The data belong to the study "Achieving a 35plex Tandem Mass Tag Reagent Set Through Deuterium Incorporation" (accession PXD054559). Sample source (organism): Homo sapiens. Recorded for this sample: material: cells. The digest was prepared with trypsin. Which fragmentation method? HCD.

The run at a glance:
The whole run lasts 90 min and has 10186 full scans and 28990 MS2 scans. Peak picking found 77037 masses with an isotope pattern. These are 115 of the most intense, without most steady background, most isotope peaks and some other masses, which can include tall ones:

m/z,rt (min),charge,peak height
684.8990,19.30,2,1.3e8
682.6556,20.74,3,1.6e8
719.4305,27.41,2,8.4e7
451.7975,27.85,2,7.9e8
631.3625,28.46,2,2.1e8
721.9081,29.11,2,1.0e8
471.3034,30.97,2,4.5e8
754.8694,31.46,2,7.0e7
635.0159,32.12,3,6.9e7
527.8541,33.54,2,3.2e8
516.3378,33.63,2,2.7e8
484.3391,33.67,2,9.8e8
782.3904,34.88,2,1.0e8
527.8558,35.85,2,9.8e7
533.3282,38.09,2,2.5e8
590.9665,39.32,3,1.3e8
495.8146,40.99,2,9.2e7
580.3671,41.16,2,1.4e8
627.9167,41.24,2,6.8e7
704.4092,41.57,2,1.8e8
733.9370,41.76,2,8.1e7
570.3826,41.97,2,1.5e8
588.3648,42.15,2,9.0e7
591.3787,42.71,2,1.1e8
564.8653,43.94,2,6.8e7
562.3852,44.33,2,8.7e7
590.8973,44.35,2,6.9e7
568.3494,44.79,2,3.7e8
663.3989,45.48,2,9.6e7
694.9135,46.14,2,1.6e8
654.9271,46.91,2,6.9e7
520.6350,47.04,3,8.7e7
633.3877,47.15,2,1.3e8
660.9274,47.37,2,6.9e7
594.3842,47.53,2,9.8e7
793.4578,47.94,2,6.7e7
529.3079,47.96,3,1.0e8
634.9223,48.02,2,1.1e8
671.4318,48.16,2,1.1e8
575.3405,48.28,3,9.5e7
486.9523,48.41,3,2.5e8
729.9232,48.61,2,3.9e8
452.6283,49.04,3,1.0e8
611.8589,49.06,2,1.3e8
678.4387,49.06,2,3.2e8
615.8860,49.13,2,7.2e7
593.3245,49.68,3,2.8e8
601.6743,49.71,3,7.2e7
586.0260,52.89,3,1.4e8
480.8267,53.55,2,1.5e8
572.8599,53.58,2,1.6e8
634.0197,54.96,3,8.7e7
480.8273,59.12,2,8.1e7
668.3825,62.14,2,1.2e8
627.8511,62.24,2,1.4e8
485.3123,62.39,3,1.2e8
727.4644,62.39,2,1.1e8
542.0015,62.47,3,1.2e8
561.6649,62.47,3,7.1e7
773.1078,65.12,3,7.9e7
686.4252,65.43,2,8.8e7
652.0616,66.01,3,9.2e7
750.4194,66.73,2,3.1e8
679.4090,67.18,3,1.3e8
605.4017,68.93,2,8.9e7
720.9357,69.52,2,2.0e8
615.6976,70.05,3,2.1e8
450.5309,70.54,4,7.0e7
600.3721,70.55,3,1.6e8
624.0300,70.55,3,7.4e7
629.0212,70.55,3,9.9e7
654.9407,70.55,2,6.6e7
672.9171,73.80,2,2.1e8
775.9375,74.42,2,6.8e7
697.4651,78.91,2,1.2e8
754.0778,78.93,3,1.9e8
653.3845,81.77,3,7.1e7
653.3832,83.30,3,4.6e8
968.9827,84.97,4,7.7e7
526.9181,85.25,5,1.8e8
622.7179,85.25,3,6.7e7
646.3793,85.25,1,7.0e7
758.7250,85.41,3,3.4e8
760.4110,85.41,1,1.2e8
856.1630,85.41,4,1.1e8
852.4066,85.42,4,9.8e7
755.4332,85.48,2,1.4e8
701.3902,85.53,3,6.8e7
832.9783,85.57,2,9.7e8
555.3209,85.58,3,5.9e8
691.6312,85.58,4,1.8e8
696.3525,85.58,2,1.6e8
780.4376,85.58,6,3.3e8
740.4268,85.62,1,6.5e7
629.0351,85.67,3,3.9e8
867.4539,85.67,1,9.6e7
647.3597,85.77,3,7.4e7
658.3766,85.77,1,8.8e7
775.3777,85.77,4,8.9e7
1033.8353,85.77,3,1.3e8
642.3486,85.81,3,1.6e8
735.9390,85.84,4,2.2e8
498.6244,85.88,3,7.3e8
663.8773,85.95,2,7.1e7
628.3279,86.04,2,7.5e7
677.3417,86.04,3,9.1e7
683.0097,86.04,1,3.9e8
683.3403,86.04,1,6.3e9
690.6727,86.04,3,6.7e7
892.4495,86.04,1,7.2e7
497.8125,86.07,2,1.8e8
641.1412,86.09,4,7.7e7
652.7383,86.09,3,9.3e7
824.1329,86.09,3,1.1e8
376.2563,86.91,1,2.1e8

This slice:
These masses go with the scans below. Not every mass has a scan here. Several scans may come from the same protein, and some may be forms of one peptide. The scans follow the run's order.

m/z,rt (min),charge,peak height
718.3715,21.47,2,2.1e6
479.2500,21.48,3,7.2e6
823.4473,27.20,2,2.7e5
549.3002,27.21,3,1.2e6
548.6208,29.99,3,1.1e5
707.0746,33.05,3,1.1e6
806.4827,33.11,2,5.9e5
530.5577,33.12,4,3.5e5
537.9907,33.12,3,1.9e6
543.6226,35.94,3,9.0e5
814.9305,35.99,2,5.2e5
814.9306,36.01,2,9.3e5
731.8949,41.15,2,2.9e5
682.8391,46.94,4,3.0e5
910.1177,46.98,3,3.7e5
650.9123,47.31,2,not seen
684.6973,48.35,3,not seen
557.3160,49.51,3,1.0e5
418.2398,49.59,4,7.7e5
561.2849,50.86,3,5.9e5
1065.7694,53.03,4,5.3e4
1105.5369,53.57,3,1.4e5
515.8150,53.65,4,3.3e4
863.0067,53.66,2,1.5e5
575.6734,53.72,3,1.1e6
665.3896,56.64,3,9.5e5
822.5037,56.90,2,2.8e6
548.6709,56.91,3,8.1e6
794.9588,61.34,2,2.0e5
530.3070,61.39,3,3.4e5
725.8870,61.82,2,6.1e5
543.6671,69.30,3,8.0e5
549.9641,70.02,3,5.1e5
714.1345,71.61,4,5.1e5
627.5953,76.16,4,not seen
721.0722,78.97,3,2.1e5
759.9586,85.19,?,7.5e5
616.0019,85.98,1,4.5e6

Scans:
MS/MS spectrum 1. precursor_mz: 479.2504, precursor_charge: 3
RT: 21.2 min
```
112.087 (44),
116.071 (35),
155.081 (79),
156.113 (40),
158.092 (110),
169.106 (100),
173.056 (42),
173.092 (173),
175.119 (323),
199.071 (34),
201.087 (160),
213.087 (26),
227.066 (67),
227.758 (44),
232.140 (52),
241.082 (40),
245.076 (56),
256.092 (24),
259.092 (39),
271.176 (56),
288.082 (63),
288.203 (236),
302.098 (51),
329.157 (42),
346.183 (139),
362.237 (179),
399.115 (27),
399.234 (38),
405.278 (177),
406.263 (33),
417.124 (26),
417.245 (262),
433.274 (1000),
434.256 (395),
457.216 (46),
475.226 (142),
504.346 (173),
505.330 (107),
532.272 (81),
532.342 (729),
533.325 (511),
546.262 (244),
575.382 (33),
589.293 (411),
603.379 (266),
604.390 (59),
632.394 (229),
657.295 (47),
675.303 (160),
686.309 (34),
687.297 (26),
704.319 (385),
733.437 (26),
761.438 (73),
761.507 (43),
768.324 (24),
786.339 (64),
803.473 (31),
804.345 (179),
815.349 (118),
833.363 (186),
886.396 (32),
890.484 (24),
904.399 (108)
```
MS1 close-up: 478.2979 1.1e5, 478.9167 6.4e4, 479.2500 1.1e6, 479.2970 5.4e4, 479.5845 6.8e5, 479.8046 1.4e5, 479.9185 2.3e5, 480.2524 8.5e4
Likeliest peptide: [TMTpro]-GAVAEDGDELR
Estimated confidence: 0.99
Peak assignments: y1 175.119 | y2 288.203 | y3 417.245 | y4 532.272 | y5 589.293 | y6 704.319 | y7 833.363 | y8 904.399 | b1 362.237 | b2 433.274 | b3 532.342 | b4 603.379 | y1-NH3 158.092 | y2-NH3 271.176 | y3-H2O 399.234 | y6-H2O 686.309 | y6-NH3 687.297 | y7-H2O 815.349 | y8-H2O 886.396 | a2 405.278 | a3 504.346 | a4 575.382 | internal DG 173.056 | internal AE-CO 173.092 | internal AE 201.087 | internal ED-H2O 227.066 | internal ED 245.076 | internal DGD 288.082 | internal EDG 302.098 | internal EDGD 417.124 | immonium R-NH3 112.087

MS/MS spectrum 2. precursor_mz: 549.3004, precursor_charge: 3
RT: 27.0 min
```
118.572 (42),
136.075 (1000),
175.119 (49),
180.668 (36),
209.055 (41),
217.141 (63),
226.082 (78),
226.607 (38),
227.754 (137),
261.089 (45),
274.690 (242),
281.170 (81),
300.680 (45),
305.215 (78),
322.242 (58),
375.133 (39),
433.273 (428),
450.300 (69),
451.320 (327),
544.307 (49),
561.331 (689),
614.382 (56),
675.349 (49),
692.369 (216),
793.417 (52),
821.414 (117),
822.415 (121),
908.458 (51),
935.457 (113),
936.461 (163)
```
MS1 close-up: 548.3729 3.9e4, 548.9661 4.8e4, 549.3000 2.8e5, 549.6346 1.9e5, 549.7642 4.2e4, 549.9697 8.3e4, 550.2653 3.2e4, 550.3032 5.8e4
Likeliest peptide: [TMTpro]-QQMENYPK[TMTpro]
Estimated confidence: 0.99
Peak assignments: y1 451.320 | y2^2 274.690 | b1 433.273 | b2 561.331 | b3 692.369 | b4 821.414 | b5 935.457 | b2-NH3 544.307 | b3-NH3 675.349 | a4 793.417 | internal ME 261.089 | internal MEN 375.133 | immonium Y 136.075 | tag ion 305.215 | b4 iso1 822.415

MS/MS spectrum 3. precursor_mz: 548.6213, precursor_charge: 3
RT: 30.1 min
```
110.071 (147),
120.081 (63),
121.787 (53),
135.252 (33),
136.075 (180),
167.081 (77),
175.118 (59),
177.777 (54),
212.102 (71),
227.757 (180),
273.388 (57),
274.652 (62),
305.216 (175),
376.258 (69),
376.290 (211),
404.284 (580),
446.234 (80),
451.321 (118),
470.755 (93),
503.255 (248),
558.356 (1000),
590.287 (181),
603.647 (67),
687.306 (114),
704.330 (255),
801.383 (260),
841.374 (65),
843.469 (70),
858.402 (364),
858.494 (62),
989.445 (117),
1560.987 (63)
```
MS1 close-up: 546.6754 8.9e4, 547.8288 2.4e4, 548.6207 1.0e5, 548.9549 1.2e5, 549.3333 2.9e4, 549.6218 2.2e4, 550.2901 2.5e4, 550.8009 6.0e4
Likeliest peptide: [TMTpro]-VPGPMGPNSGPSSR
Estimated confidence: 0.99
Peak assignments: y1 175.118 | y4 446.234 | y5 503.255 | y6 590.287 | y7 704.330 | y8 801.383 | y9 858.402 | y10 989.445 | b1 404.284 | b3 558.356 | b6 843.469 | y7-NH3 687.306 | y9-NH3 841.374 | a1 376.290 | internal PN 212.102 | tag ion 305.216

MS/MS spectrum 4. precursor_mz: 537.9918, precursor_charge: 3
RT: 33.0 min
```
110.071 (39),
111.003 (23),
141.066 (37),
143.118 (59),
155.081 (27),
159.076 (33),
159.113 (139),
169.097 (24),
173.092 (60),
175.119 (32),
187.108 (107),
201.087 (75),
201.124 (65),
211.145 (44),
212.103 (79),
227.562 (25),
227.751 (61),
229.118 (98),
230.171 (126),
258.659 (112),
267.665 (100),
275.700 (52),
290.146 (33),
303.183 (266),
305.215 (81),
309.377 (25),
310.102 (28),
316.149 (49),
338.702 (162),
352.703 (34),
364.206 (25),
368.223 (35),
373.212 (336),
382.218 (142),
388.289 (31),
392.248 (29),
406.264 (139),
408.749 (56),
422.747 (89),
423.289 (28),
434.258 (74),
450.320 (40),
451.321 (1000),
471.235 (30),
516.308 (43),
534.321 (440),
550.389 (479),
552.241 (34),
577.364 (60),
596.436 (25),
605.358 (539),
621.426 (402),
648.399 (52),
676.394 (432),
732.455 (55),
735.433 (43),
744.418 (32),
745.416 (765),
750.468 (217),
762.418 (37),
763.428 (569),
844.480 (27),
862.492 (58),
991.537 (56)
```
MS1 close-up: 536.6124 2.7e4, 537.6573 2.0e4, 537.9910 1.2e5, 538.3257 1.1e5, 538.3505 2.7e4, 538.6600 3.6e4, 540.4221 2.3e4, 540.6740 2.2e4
Likeliest peptide: [TMTpro]-TQAASVEAVK[TMTpro]
Estimated confidence: 0.99
Peak assignments: y1 451.321 | y2 550.389 | y2^2 275.700 | y3 621.426 | y4 750.468 | b1 406.264 | b2 534.321 | b3 605.358 | b4 676.394 | b5 763.428 | b6 862.492 | b7 991.537 | y4-H2O 732.455 | b2-H2O 516.308 | b5-H2O 745.416 | b6-H2O 844.480 | a3 577.364 | a4 648.399 | a5 735.433 | internal AS-H2O 141.066 | internal AS 159.076 | internal SV-CO 159.113 | internal SV-H2O 169.097 | internal EA-CO 173.092 | internal SV 187.108 | internal EA 201.087 | internal VE-CO 201.124 | internal VE 229.118 | internal SVE 316.149 | tag ion 305.215

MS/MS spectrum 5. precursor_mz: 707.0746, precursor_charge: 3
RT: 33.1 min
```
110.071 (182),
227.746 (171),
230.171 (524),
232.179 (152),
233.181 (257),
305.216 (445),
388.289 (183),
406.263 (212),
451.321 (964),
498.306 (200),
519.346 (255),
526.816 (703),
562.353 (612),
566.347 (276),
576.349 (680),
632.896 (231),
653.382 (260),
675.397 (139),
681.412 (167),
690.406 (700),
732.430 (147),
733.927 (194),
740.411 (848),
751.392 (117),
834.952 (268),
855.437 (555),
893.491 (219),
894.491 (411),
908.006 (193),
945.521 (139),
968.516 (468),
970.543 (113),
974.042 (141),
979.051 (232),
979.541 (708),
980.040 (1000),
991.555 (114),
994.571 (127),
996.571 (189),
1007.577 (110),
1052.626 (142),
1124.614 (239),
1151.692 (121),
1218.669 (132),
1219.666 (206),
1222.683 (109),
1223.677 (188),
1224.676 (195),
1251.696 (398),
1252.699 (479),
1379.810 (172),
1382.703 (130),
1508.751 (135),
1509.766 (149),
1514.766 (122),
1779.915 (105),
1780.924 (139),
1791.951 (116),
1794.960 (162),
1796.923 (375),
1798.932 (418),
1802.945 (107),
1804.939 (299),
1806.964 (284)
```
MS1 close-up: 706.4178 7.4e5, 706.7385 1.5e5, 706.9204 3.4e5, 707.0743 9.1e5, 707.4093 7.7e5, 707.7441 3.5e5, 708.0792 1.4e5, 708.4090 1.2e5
Likeliest peptide: [TMTpro]-K[TMTpro]EEGVIDSSDK[TMTpro]
Estimated confidence: 0.99
Peak assignments: y1 451.321 | y2 566.347 | y3 653.382 | y4 740.411 | y5 855.437 | y6 968.516 | y8 1124.614 | y10 1382.703 | b3^2 498.306 | b4 1052.626 | b4^2 526.816 | b5 1151.692 | b5^2 576.349 | b6^2 632.896 | b7 1379.810 | b7^2 690.406 | b8^2 733.927 | b10^2 834.952 | tag ion 305.216

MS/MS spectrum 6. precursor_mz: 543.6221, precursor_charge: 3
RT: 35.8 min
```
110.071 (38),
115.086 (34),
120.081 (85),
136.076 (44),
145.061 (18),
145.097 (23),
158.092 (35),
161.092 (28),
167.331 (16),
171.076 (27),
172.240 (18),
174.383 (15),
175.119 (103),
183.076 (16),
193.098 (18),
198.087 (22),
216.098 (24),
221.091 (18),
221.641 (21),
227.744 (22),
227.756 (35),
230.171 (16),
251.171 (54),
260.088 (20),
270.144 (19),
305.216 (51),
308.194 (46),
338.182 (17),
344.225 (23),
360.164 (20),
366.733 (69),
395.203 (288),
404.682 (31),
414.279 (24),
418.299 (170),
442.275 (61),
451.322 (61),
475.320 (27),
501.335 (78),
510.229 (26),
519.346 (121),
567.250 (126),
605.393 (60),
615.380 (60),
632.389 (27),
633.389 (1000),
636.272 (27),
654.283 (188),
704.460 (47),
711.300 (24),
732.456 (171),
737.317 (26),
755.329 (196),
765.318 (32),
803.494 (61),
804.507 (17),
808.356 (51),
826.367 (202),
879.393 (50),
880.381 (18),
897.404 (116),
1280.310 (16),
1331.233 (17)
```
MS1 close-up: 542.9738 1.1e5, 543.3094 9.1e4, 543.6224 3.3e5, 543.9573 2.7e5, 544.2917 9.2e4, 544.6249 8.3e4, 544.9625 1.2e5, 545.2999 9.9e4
Likeliest peptide: [TMTpro]-LTNVAATSGDGYR
Estimated confidence: 0.99
Peak assignments: y1 175.119 | y2 338.182 | y3 395.203 | y4 510.229 | y5 567.250 | y6 654.283 | y7 755.329 | y8 826.367 | y9 897.404 | b1 418.299 | b2 519.346 | b3 633.389 | b4 732.456 | b5 803.494 | y1-NH3 158.092 | y6-H2O 636.272 | y7-H2O 737.317 | y8-H2O 808.356 | y8-H2O^2 404.682 | y9-H2O 879.393 | y9-NH3 880.381 | b2-H2O 501.335 | b3-H2O 615.380 | a3 605.393 | a4 704.460 | internal SG 145.061 | internal GY-CO 193.098 | internal TN-H2O 198.087 | internal TN 216.098 | internal GY 221.091 | internal SGD 260.088 | immonium Y 136.076 | tag ion 305.216

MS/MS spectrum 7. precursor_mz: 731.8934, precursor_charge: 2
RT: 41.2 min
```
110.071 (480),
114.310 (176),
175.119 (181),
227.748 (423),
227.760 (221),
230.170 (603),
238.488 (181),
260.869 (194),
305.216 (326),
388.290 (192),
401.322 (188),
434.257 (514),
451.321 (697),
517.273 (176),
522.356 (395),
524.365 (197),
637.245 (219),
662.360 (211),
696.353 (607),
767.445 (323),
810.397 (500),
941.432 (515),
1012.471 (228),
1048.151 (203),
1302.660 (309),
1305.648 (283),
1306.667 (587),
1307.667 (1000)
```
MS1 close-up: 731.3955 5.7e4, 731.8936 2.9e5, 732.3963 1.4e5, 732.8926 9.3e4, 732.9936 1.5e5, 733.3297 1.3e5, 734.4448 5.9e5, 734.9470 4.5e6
Likeliest peptide: [TMTpro]-EFDNMAK[TMTpro]
Estimated confidence: 0.98
Peak assignments: y1 451.321 | y2 522.356 | y4 767.445 | b1 434.257 | b3 696.353 | b4 810.397 | b5 941.432 | b6 1012.471 | tag ion 305.216

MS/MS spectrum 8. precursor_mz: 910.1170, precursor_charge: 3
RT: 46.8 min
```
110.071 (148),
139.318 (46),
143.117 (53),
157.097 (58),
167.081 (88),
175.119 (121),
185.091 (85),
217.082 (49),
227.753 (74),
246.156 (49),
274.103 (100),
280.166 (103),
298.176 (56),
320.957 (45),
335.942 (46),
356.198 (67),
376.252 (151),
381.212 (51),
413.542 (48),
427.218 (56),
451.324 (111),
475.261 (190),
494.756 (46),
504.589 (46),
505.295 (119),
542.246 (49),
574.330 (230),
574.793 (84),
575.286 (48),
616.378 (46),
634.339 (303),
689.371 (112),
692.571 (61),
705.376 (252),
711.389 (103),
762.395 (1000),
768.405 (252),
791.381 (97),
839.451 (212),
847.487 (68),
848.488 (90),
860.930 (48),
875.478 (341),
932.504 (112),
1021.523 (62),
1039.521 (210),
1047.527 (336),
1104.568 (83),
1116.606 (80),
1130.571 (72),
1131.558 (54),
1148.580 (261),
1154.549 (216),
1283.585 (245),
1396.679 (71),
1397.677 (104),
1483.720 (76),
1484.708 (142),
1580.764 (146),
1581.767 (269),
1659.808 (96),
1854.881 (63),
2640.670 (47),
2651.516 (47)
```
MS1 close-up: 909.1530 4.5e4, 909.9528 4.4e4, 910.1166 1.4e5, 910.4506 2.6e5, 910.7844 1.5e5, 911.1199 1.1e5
Likeliest peptide: [TMTpro]-AEEAGIGDTPSLEDEAAGHVTQAR
Estimated confidence: 0.99
Peak assignments: y1 175.119 | y2 246.156 | y4 475.261 | y5 574.330 | y6 711.389 | y6^2 356.198 | y7 768.405 | y8 839.451 | y10 1039.521 | y11 1154.549 | y12 1283.585 | y13 1396.679 | y14 1483.720 | y15 1580.764 | b1 376.252 | b2 505.295 | b3 634.339 | b4 705.376 | b5 762.395 | b6 875.478 | b7 932.504 | b8 1047.527 | b9 1148.580 | y10-H2O 1021.523 | b9-H2O 1130.571 | a6 847.487 | internal PS-CO 157.097 | internal PS-H2O 167.081 | internal PS 185.091 | internal DT 217.082 | internal GDT 274.103 | internal PSL-H2O 280.166 | internal PSL 298.176 | internal PSLE 427.218 | internal PSLED 542.246 | immonium H 110.071 | y13 iso1 1397.677 | y15 iso1 1581.767

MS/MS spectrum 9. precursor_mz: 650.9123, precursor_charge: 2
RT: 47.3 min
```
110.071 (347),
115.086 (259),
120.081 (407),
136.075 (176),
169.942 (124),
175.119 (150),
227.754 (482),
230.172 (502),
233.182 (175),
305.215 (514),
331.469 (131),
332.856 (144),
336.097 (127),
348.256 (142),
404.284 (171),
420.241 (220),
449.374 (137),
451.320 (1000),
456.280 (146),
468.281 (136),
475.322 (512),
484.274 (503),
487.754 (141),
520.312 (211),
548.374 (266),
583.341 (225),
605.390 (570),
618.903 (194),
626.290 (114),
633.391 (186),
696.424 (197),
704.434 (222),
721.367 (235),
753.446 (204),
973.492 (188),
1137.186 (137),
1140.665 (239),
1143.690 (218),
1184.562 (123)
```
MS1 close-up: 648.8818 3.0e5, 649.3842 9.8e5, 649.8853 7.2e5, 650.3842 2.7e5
Likeliest peptide: unknown

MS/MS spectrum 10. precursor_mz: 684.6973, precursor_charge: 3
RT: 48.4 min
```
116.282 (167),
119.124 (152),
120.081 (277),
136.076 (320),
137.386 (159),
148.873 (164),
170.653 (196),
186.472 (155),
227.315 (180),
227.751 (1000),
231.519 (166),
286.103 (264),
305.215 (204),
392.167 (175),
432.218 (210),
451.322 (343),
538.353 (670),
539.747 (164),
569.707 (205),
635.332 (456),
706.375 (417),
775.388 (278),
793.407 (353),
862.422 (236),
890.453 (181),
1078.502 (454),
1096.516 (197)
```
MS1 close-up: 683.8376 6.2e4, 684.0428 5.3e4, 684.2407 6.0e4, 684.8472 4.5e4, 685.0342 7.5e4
Likeliest peptide: [TMTpro]-TNDASSESIASFSK[TMTpro]
Estimated confidence: 0.90
Peak assignments: y1 451.322 | y2 538.353 | b3 635.332 | b4 706.375 | b5 793.407 | b8 1096.516 | b5-H2O 775.388 | b6-H2O 862.422 | b8-H2O 1078.502 | immonium F 120.081 | tag ion 305.215

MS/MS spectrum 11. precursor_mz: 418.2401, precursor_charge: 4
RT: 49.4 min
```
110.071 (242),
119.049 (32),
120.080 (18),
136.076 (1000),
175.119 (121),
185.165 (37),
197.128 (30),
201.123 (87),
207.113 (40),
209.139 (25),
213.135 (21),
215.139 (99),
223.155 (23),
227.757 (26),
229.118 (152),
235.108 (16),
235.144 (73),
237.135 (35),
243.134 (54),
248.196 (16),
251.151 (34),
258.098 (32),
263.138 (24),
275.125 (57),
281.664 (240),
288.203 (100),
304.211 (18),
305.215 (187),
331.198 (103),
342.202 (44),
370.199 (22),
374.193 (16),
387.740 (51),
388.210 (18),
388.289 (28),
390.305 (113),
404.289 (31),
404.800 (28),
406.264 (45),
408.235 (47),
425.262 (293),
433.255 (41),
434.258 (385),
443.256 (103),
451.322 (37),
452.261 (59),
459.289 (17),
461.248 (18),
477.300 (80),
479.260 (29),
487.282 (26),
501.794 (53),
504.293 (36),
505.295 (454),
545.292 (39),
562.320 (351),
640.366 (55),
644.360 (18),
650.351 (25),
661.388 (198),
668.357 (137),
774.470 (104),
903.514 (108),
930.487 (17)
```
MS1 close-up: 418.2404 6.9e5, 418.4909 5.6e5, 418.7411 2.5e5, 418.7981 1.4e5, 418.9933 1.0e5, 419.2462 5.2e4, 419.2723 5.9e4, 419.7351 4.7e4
Likeliest peptide: [TMTpro]-EAYVELVHHIR
Estimated confidence: 0.99
Peak assignments: y1 175.119 | y2 288.203 | y3 425.262 | y3^2 213.135 | y4 562.320 | y4^2 281.664 | y5 661.388 | y5^2 331.198 | y6 774.470 | y6^2 387.740 | y7 903.514 | y7^2 452.261 | y8^2 501.794 | b1 434.258 | b2 505.295 | b3 668.357 | y3-NH3 408.235 | y4-NH3 545.292 | y5-NH3 644.360 | y7-H2O^2 443.256 | b2-H2O 487.282 | b3-H2O 650.351 | a1 406.264 | a2 477.300 | a3 640.366 | internal VE-CO 201.123 | internal AY-CO 207.113 | internal VH-CO 209.139 | internal EL-CO 215.139 | internal HI-CO 223.155 | internal VE 229.118 | internal AY 235.108 | internal YV-CO 235.144 | internal VH 237.135 | internal EL 243.134 | internal HI 251.151 | internal YV 263.138 | internal HH 275.125 | internal VEL 342.202 | internal VHH 374.193 | internal HHI 388.210 | internal ELVH 479.260 | immonium H 110.071 | immonium Y 136.076 | tag ion 305.215

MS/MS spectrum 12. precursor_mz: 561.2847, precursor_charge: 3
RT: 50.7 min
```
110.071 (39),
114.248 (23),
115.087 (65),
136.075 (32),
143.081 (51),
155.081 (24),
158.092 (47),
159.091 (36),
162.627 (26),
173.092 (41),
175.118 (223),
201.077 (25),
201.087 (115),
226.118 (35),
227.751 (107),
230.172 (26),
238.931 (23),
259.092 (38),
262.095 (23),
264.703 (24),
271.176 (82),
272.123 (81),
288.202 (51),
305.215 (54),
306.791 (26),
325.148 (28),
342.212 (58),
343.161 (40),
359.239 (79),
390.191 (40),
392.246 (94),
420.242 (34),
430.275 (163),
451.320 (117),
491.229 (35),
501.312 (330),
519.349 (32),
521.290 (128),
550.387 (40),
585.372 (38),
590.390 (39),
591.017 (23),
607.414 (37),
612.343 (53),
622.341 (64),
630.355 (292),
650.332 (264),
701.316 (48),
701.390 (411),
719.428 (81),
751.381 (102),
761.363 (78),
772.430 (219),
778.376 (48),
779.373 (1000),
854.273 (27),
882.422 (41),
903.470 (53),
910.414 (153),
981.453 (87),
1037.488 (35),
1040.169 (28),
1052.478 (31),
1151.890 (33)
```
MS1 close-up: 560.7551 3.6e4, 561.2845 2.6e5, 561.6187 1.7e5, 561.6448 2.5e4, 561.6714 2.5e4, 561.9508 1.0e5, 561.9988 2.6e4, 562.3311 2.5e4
Likeliest peptide: [TMTpro]-SEEEMAAEAAALR
Estimated confidence: 0.99
Peak assignments: y1 175.118 | y2 288.202 | y3 359.239 | y4 430.275 | y5 501.312 | y6 630.355 | y7 701.390 | y8 772.430 | y9 903.470 | b1 392.246 | b2 521.290 | b3 650.332 | b4 779.373 | b5 910.414 | b6 981.453 | b7 1052.478 | y1-NH3 158.092 | y2-NH3 271.176 | y3-NH3 342.212 | y6-H2O 612.343 | b4-H2O 761.363 | a3 622.341 | a4 751.381 | a5 882.422 | internal AA-CO 115.087 | internal AA 143.081 | internal AE-CO 173.092 | internal AE 201.087 | internal EE 259.092 | internal AAE 272.123 | internal AAEA 343.161 | tag ion 305.215

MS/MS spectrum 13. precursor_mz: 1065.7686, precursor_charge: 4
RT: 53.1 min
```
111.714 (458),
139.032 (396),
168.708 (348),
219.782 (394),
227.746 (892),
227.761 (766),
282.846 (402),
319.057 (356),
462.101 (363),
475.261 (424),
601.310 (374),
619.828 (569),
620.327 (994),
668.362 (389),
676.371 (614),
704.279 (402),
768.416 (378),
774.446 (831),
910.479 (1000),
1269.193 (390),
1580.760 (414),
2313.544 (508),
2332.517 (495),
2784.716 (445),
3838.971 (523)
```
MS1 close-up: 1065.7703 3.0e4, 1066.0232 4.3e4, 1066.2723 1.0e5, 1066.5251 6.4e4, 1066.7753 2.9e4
Against scan 8, the neutral mass is about 1531.72 Da heavier. Recurring here: that scan's y4, y7 and y15.
Likeliest peptide: [TMTpro]-QAAAQPHTEIPEGTTAEEAGIGDTPSLEDEAAGHVTQAR
Estimated confidence: 0.60
Peak assignments: y4 475.261 | y7 768.416 | y9 910.479 | y15 1580.760 | b5 774.446 | b9^2 619.828 | b10^2 676.371

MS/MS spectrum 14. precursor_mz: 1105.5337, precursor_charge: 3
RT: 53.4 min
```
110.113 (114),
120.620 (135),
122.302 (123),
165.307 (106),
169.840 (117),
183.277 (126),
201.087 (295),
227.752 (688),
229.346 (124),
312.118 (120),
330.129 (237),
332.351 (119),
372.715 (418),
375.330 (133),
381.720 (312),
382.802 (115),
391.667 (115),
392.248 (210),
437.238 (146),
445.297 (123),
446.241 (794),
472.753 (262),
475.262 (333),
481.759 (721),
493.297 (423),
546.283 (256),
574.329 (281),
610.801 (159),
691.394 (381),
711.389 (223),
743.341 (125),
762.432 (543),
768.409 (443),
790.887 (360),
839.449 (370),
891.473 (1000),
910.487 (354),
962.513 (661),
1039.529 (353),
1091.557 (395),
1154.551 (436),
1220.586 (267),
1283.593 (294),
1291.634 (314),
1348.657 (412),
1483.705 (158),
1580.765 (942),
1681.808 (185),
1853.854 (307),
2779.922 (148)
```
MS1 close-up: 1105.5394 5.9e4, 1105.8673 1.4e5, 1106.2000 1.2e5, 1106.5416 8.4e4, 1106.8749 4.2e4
Against scan 8, this peptide measures about 586.25 Da heavier. The peaks in common include that scan's y6, y7, y8, y10, y11, y12, y14 and y15. Moved by the same mass: scan 8's b1 to 962.513 (b7 here), b2 to 1091.557 (b8 here), b3 to 1220.586 (b9 here), b4 to 1291.634 (b10 here), b5 to 1348.657 (b11 here).
Likeliest peptide: [TMTpro]-STPTAEAEEAGIGDTPSLEDEAAGHVTQAR
Estimated confidence: 0.99
Peak assignments: y4 475.262 | y5 574.329 | y6 711.389 | y7 768.409 | y8 839.449 | y9 910.487 | y10 1039.529 | y11 1154.551 | y12 1283.593 | y14 1483.705 | y15 1580.765 | y15^2 790.887 | y16 1681.808 | y18 1853.854 | b1 392.248 | b2 493.297 | b4 691.394 | b5 762.432 | b6 891.473 | b7 962.513 | b8 1091.557 | b9 1220.586 | b10 1291.634 | b11 1348.657 | internal AE 201.087 | internal EAE-H2O 312.118 | internal EAE 330.129

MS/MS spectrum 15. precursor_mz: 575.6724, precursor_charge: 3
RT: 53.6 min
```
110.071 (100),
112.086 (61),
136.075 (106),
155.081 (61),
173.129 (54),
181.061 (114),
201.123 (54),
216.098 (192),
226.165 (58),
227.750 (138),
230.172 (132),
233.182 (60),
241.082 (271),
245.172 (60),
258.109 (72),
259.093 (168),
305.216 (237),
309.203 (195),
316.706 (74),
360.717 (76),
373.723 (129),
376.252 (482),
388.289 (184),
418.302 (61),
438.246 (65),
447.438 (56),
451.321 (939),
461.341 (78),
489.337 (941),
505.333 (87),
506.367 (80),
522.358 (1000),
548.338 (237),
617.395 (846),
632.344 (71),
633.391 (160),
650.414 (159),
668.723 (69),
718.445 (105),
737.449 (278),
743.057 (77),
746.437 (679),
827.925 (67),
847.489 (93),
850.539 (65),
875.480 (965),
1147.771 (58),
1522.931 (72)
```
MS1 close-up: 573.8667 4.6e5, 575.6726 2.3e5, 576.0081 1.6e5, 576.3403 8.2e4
Likeliest peptide: [TMTpro]-ALQEELSQAK[TMTpro]
Estimated confidence: 0.99
Peak assignments: y1 451.321 | y1^2 226.165 | y2 522.358 | y3 650.414 | y4 737.449 | y5 850.539 | b1 376.252 | b2 489.337 | b3 617.395 | b4 746.437 | b5 875.480 | y2-NH3 505.333 | y3-NH3 633.391 | y4-NH3^2 360.717 | a2 461.341 | a4 718.445 | a5 847.489 | internal LS-CO 173.129 | internal LS 201.123 | internal SQ 216.098 | internal EE-H2O 241.082 | internal QE 258.109 | internal EE 259.093 | tag ion 305.216

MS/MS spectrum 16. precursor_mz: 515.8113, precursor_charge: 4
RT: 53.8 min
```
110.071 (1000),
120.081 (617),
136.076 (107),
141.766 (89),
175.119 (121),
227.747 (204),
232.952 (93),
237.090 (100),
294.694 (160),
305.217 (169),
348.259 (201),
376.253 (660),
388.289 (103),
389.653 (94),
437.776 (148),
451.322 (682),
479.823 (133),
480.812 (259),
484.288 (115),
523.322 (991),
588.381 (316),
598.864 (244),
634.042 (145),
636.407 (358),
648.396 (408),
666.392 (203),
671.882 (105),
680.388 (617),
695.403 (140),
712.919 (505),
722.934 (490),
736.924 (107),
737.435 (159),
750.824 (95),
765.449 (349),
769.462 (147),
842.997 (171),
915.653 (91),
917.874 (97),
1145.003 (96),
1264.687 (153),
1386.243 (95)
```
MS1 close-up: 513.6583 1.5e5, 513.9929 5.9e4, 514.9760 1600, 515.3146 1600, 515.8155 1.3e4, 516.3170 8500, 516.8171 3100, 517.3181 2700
Likeliest peptide: [TMTpro]-AFLEVNRPQIHK[TMTpro]
Estimated confidence: 0.99
Peak assignments: y1 451.322 | y2 588.381 | y2^2 294.694 | y7^2 598.864 | y8^2 648.396 | y9^2 712.919 | y10^2 769.462 | y11^2 842.997 | b1 376.253 | b2 523.322 | b3 636.407 | b4 765.449 | b9^2 680.388 | b9-NH3^2 671.882 | a1 348.259 | immonium H 110.071 | immonium F 120.081 | tag ion 305.217

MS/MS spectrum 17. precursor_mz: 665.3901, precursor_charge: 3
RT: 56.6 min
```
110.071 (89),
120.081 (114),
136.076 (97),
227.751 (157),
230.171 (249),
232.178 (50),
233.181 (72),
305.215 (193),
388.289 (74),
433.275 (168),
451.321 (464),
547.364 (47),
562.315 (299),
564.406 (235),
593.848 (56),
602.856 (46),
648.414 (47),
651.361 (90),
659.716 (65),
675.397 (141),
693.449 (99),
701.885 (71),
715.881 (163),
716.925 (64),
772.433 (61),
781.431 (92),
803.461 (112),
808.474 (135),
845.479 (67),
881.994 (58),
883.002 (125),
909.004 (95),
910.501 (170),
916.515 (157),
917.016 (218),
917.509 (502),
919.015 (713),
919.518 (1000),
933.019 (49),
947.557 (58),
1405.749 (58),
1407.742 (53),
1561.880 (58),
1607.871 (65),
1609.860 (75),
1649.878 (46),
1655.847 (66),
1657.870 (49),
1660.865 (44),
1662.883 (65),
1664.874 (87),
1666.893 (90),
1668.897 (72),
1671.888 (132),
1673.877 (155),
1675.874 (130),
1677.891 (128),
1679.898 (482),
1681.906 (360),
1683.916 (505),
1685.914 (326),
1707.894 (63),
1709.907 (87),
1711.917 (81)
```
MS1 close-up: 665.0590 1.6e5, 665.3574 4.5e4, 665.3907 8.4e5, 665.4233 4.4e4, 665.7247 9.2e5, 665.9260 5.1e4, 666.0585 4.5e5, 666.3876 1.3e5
Likeliest peptide: [TMTpro]-QELQNLRDEIK[TMTpro]
Estimated confidence: 0.99
Peak assignments: y1 451.321 | y2 564.406 | y3 693.449 | y4 808.474 | y9^2 716.925 | y10 1561.880 | b1 433.275 | b2 562.315 | b3 675.397 | b4 803.461 | b5 917.509 | b7^2 593.848 | b8^2 651.361 | b9^2 715.881 | b10^2 772.433 | y5-NH3 947.557 | prec-NH3^3 659.716 | tag ion 305.215

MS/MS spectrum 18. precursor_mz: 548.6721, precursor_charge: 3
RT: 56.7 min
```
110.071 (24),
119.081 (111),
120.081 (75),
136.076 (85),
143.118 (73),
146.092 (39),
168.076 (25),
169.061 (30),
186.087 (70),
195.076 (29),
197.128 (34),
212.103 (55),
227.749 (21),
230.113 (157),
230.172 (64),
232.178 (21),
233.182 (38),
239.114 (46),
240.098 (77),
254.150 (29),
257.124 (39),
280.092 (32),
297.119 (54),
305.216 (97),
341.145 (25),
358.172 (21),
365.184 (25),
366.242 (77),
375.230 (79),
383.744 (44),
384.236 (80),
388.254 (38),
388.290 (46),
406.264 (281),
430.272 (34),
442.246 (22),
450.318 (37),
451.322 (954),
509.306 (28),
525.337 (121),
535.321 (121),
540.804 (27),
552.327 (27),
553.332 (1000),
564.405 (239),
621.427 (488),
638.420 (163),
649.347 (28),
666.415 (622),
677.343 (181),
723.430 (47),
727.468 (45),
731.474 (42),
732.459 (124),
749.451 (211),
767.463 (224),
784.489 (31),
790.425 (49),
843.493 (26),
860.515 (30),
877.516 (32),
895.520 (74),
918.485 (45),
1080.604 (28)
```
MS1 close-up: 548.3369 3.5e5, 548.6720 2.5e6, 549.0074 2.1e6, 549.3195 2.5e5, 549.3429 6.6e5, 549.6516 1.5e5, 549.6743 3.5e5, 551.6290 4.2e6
Likeliest peptide: [TMTpro]-TFITQQGIK[TMTpro]
Estimated confidence: 0.99
Peak assignments: y1 451.322 | y2 564.405 | y3 621.427 | b1 406.264 | b2 553.332 | b3 666.415 | b4 767.463 | b5 895.520 | b7 1080.604 | y4-H2O 731.474 | y4-NH3 732.459 | y5-NH3 860.515 | b2-H2O 535.321 | b4-H2O 749.451 | b5-H2O 877.516 | a2 525.337 | a3 638.420 | internal QG 186.087 | internal TQ-H2O 212.103 | internal TQ 230.113 | internal QQ 257.124 | internal TQQ 358.172 | immonium F 120.081 | tag ion 305.216

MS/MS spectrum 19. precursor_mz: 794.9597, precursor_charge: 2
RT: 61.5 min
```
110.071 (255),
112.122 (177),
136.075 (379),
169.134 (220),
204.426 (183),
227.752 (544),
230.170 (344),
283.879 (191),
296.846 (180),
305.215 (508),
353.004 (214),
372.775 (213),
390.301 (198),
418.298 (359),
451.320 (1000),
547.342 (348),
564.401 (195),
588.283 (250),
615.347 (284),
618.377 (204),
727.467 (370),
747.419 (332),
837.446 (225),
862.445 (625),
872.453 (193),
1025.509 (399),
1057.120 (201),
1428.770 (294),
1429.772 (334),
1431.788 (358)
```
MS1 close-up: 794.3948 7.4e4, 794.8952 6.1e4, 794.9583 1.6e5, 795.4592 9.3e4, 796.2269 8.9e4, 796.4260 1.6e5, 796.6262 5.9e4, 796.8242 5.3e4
Likeliest peptide: [TMTpro]-LEAEDYLK[TMTpro]
Estimated confidence: 0.99
Peak assignments: y1 451.320 | y2 564.401 | y3 727.467 | b1 418.298 | b2 547.342 | b3 618.377 | b4 747.419 | b5 862.445 | b6 1025.509 | a1 390.301 | immonium Y 136.075 | tag ion 305.215

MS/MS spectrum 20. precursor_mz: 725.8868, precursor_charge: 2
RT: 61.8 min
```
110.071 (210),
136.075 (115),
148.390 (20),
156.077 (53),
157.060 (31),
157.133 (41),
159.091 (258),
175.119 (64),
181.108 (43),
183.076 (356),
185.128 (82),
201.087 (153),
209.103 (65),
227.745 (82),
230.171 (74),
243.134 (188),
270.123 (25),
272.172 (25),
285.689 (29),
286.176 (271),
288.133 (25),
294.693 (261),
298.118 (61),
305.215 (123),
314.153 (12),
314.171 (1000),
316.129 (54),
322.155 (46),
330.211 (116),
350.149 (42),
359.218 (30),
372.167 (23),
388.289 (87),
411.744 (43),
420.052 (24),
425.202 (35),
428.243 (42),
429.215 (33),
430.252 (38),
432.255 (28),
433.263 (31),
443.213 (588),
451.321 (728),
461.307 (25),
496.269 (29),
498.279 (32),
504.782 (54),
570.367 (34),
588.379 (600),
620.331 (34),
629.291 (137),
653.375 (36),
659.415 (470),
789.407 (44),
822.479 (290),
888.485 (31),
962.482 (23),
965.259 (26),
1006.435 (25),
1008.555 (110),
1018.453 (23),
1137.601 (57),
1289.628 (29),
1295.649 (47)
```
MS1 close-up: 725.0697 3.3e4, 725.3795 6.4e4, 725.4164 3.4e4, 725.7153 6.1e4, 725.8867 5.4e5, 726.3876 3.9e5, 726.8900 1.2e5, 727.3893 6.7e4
Likeliest peptide: [Acetyl]-SALEWYAHK[TMTpro]
Estimated confidence: 0.99
Peak assignments: y1 451.321 | y2 588.379 | y3 659.415 | y4 822.479 | y4^2 411.744 | y5 1008.555 | y5^2 504.782 | y6 1137.601 | b2 201.087 | b3 314.171 | b4 443.213 | b5 629.291 | y2-H2O 570.367 | y5-NH3^2 496.269 | b2-H2O 183.076 | b4-H2O 425.202 | a3 286.176 | internal AL-CO 157.133 | internal AH-CO 181.108 | internal AL 185.128 | internal AH 209.103 | internal LE 243.134 | internal EW-CO 288.133 | internal EW-H2O 298.118 | internal EW 316.129 | internal WY-CO 322.155 | internal WY 350.149 | internal YAH 372.167 | internal LEW 429.215 | immonium H 110.071 | immonium Y 136.075 | immonium W 159.091 | tag ion 305.215

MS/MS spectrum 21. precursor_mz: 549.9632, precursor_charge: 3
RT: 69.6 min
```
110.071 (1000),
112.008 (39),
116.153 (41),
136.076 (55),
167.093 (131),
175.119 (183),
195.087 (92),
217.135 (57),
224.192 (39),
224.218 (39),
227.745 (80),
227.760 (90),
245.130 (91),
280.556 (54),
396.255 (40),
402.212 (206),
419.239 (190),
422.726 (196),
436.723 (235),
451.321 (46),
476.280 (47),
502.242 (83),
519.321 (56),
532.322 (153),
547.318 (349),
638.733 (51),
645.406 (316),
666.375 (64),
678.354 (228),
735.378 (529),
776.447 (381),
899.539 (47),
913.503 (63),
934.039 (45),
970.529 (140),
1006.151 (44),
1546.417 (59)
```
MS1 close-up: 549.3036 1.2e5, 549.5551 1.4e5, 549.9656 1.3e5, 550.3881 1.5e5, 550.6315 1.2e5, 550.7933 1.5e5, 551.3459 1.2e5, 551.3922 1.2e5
Likeliest peptide: [TMTpro]-GGGAMGHMLLPFR
Estimated confidence: 0.99
Peak assignments: y1 175.119 | y3 419.239 | y4 532.322 | y5 645.406 | y6 776.447 | y7 913.503 | y8 970.529 | b3 476.280 | b4 547.318 | b5 678.354 | b6 735.378 | b7^2 436.723 | b8^2 502.242 | y3-NH3 402.212 | a4 519.321 | internal GH-CO 167.093 | internal GH 195.087 | internal ML-CO 217.135 | internal ML 245.130 | immonium H 110.071

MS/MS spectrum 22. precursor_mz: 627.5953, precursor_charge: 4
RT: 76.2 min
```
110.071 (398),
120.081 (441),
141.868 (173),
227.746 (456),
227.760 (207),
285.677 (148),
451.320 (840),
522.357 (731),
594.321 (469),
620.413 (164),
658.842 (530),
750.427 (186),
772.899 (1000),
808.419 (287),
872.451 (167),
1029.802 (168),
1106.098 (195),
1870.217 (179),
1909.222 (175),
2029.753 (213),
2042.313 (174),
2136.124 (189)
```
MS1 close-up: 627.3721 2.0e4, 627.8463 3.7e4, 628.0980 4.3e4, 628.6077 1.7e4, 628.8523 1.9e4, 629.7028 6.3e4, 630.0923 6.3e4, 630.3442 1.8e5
Likeliest peptide: [TMTpro]-IQFVEHEELDAQELAK[TMTpro]
Estimated confidence: 0.90
Peak assignments: y1 451.320 | y2 522.357 | b7^2 594.321 | b8^2 658.842 | b10^2 772.899 | b11^2 808.419 | b12^2 872.451 | immonium H 110.071 | immonium F 120.081

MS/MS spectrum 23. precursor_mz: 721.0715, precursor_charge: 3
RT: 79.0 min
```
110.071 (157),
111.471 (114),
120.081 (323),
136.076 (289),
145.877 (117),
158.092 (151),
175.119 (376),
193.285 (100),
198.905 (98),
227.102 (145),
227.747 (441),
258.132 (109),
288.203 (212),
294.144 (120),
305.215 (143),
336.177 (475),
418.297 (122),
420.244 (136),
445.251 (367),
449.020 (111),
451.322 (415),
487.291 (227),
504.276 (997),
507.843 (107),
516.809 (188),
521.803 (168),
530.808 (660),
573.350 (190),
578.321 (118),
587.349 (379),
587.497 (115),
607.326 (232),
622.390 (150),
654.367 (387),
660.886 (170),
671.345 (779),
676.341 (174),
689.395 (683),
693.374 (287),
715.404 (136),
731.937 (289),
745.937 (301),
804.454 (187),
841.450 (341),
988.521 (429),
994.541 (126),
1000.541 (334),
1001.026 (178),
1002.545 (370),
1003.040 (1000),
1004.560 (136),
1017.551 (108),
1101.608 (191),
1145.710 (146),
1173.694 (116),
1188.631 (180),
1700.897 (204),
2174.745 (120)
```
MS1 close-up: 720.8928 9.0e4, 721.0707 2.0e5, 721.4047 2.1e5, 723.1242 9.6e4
Likeliest peptide: [TMTpro]-RPSSLQSLFGLPEAAGAR
Estimated confidence: 0.99
Peak assignments: y1 175.119 | y5 445.251 | y7 671.345 | y7^2 336.177 | y9 841.450 | y10 988.521 | y11 1101.608 | y12 1188.631 | y17 1700.897 | b6^2 487.291 | b7^2 530.808 | b8 1173.694 | b8^2 587.349 | b9^2 660.886 | b10^2 689.395 | b11^2 745.937 | y1-NH3 158.092 | b7-H2O^2 521.803 | internal PE 227.102 | immonium F 120.081 | tag ion 305.215

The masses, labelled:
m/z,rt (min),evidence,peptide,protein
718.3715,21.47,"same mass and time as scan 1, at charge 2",[TMTpro]-GAVAEDGDELR,APEX1
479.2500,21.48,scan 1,[TMTpro]-GAVAEDGDELR,APEX1
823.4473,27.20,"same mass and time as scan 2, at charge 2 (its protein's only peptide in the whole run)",[TMTpro]-QQMENYPK[TMTpro],CD63 (rests on one peptide)
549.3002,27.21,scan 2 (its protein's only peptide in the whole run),[TMTpro]-QQMENYPK[TMTpro],CD63 (rests on one peptide)
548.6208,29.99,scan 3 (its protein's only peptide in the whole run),[TMTpro]-VPGPMGPNSGPSSR,DERPC (rests on one peptide)
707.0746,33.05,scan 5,[TMTpro]-K[TMTpro]EEGVIDSSDK[TMTpro],EIF5
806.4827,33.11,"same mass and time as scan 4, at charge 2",[TMTpro]-TQAASVEAVK[TMTpro],POLD2
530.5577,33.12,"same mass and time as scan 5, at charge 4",[TMTpro]-K[TMTpro]EEGVIDSSDK[TMTpro],EIF5
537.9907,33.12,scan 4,[TMTpro]-TQAASVEAVK[TMTpro],POLD2
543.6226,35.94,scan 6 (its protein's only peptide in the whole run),[TMTpro]-LTNVAATSGDGYR,P3H1 (rests on one peptide)
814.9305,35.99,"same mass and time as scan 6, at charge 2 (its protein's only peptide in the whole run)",[TMTpro]-LTNVAATSGDGYR,P3H1 (rests on one peptide)
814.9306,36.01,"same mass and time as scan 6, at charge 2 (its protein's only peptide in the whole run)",[TMTpro]-LTNVAATSGDGYR,P3H1 (rests on one peptide)
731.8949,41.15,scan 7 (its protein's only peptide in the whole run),[TMTpro]-EFDNMAK[TMTpro],TCEAL4 (rests on one peptide)
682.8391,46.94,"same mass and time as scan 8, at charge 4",[TMTpro]-AEEAGIGDTPSLEDEAAGHVTQAR,MAPT (or a close relative)
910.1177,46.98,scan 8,[TMTpro]-AEEAGIGDTPSLEDEAAGHVTQAR,MAPT (or a close relative)
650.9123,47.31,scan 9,no label,-
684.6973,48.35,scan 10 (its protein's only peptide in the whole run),[TMTpro]-TNDASSESIASFSK[TMTpro],STRADA (rests on one peptide)
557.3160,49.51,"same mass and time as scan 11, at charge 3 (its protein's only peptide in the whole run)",[TMTpro]-EAYVELVHHIR,CDK5RAP1 (rests on one peptide)
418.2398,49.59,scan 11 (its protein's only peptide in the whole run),[TMTpro]-EAYVELVHHIR,CDK5RAP1 (rests on one peptide)
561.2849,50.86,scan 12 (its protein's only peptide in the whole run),[TMTpro]-SEEEMAAEAAALR,FHIT (rests on one peptide)
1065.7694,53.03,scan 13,[TMTpro]-QAAAQPHTEIPEGTTAEEAGIGDTPSLEDEAAGHVTQAR (uncertain),"a variant or close relative of MAPT, if the peptide is right"
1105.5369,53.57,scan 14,[TMTpro]-STPTAEAEEAGIGDTPSLEDEAAGHVTQAR,MAPT
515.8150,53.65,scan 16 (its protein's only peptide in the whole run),[TMTpro]-AFLEVNRPQIHK[TMTpro],HJURP (rests on one peptide)
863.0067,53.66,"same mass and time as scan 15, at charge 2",[TMTpro]-ALQEELSQAK[TMTpro],FYCO1
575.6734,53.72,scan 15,[TMTpro]-ALQEELSQAK[TMTpro],FYCO1
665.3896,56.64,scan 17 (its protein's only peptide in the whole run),[TMTpro]-QELQNLRDEIK[TMTpro],STX4 (rests on one peptide)
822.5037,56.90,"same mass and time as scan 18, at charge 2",[TMTpro]-TFITQQGIK[TMTpro],AP2M1
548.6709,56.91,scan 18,[TMTpro]-TFITQQGIK[TMTpro],AP2M1
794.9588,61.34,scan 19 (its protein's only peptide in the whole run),[TMTpro]-LEAEDYLK[TMTpro],PIK3R4 (rests on one peptide)
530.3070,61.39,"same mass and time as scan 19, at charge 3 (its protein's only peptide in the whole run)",[TMTpro]-LEAEDYLK[TMTpro],PIK3R4 (rests on one peptide)
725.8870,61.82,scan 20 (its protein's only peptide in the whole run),[Acetyl]-SALEWYAHK[TMTpro],MBLAC2 (rests on one peptide)
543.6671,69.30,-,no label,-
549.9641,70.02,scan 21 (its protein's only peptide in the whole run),[TMTpro]-GGGAMGHMLLPFR,SDR39U1 (rests on one peptide)
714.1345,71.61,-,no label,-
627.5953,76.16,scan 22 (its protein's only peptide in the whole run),[TMTpro]-IQFVEHEELDAQELAK[TMTpro],CHSY1 (rests on one peptide)
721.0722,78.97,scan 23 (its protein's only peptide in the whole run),[TMTpro]-RPSSLQSLFGLPEAAGAR,CUX1 (rests on one peptide)
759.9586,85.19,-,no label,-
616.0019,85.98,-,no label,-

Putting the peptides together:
- Scans 8 and 14: 2 peptides of Isoform Tau-B of Microtubule-associated protein tau (MAPT, P10636-4). These scans cover residues 68-97 of its 381 residues. 1 of the peptides could also come from a close relative. Scan 13 may belong here too.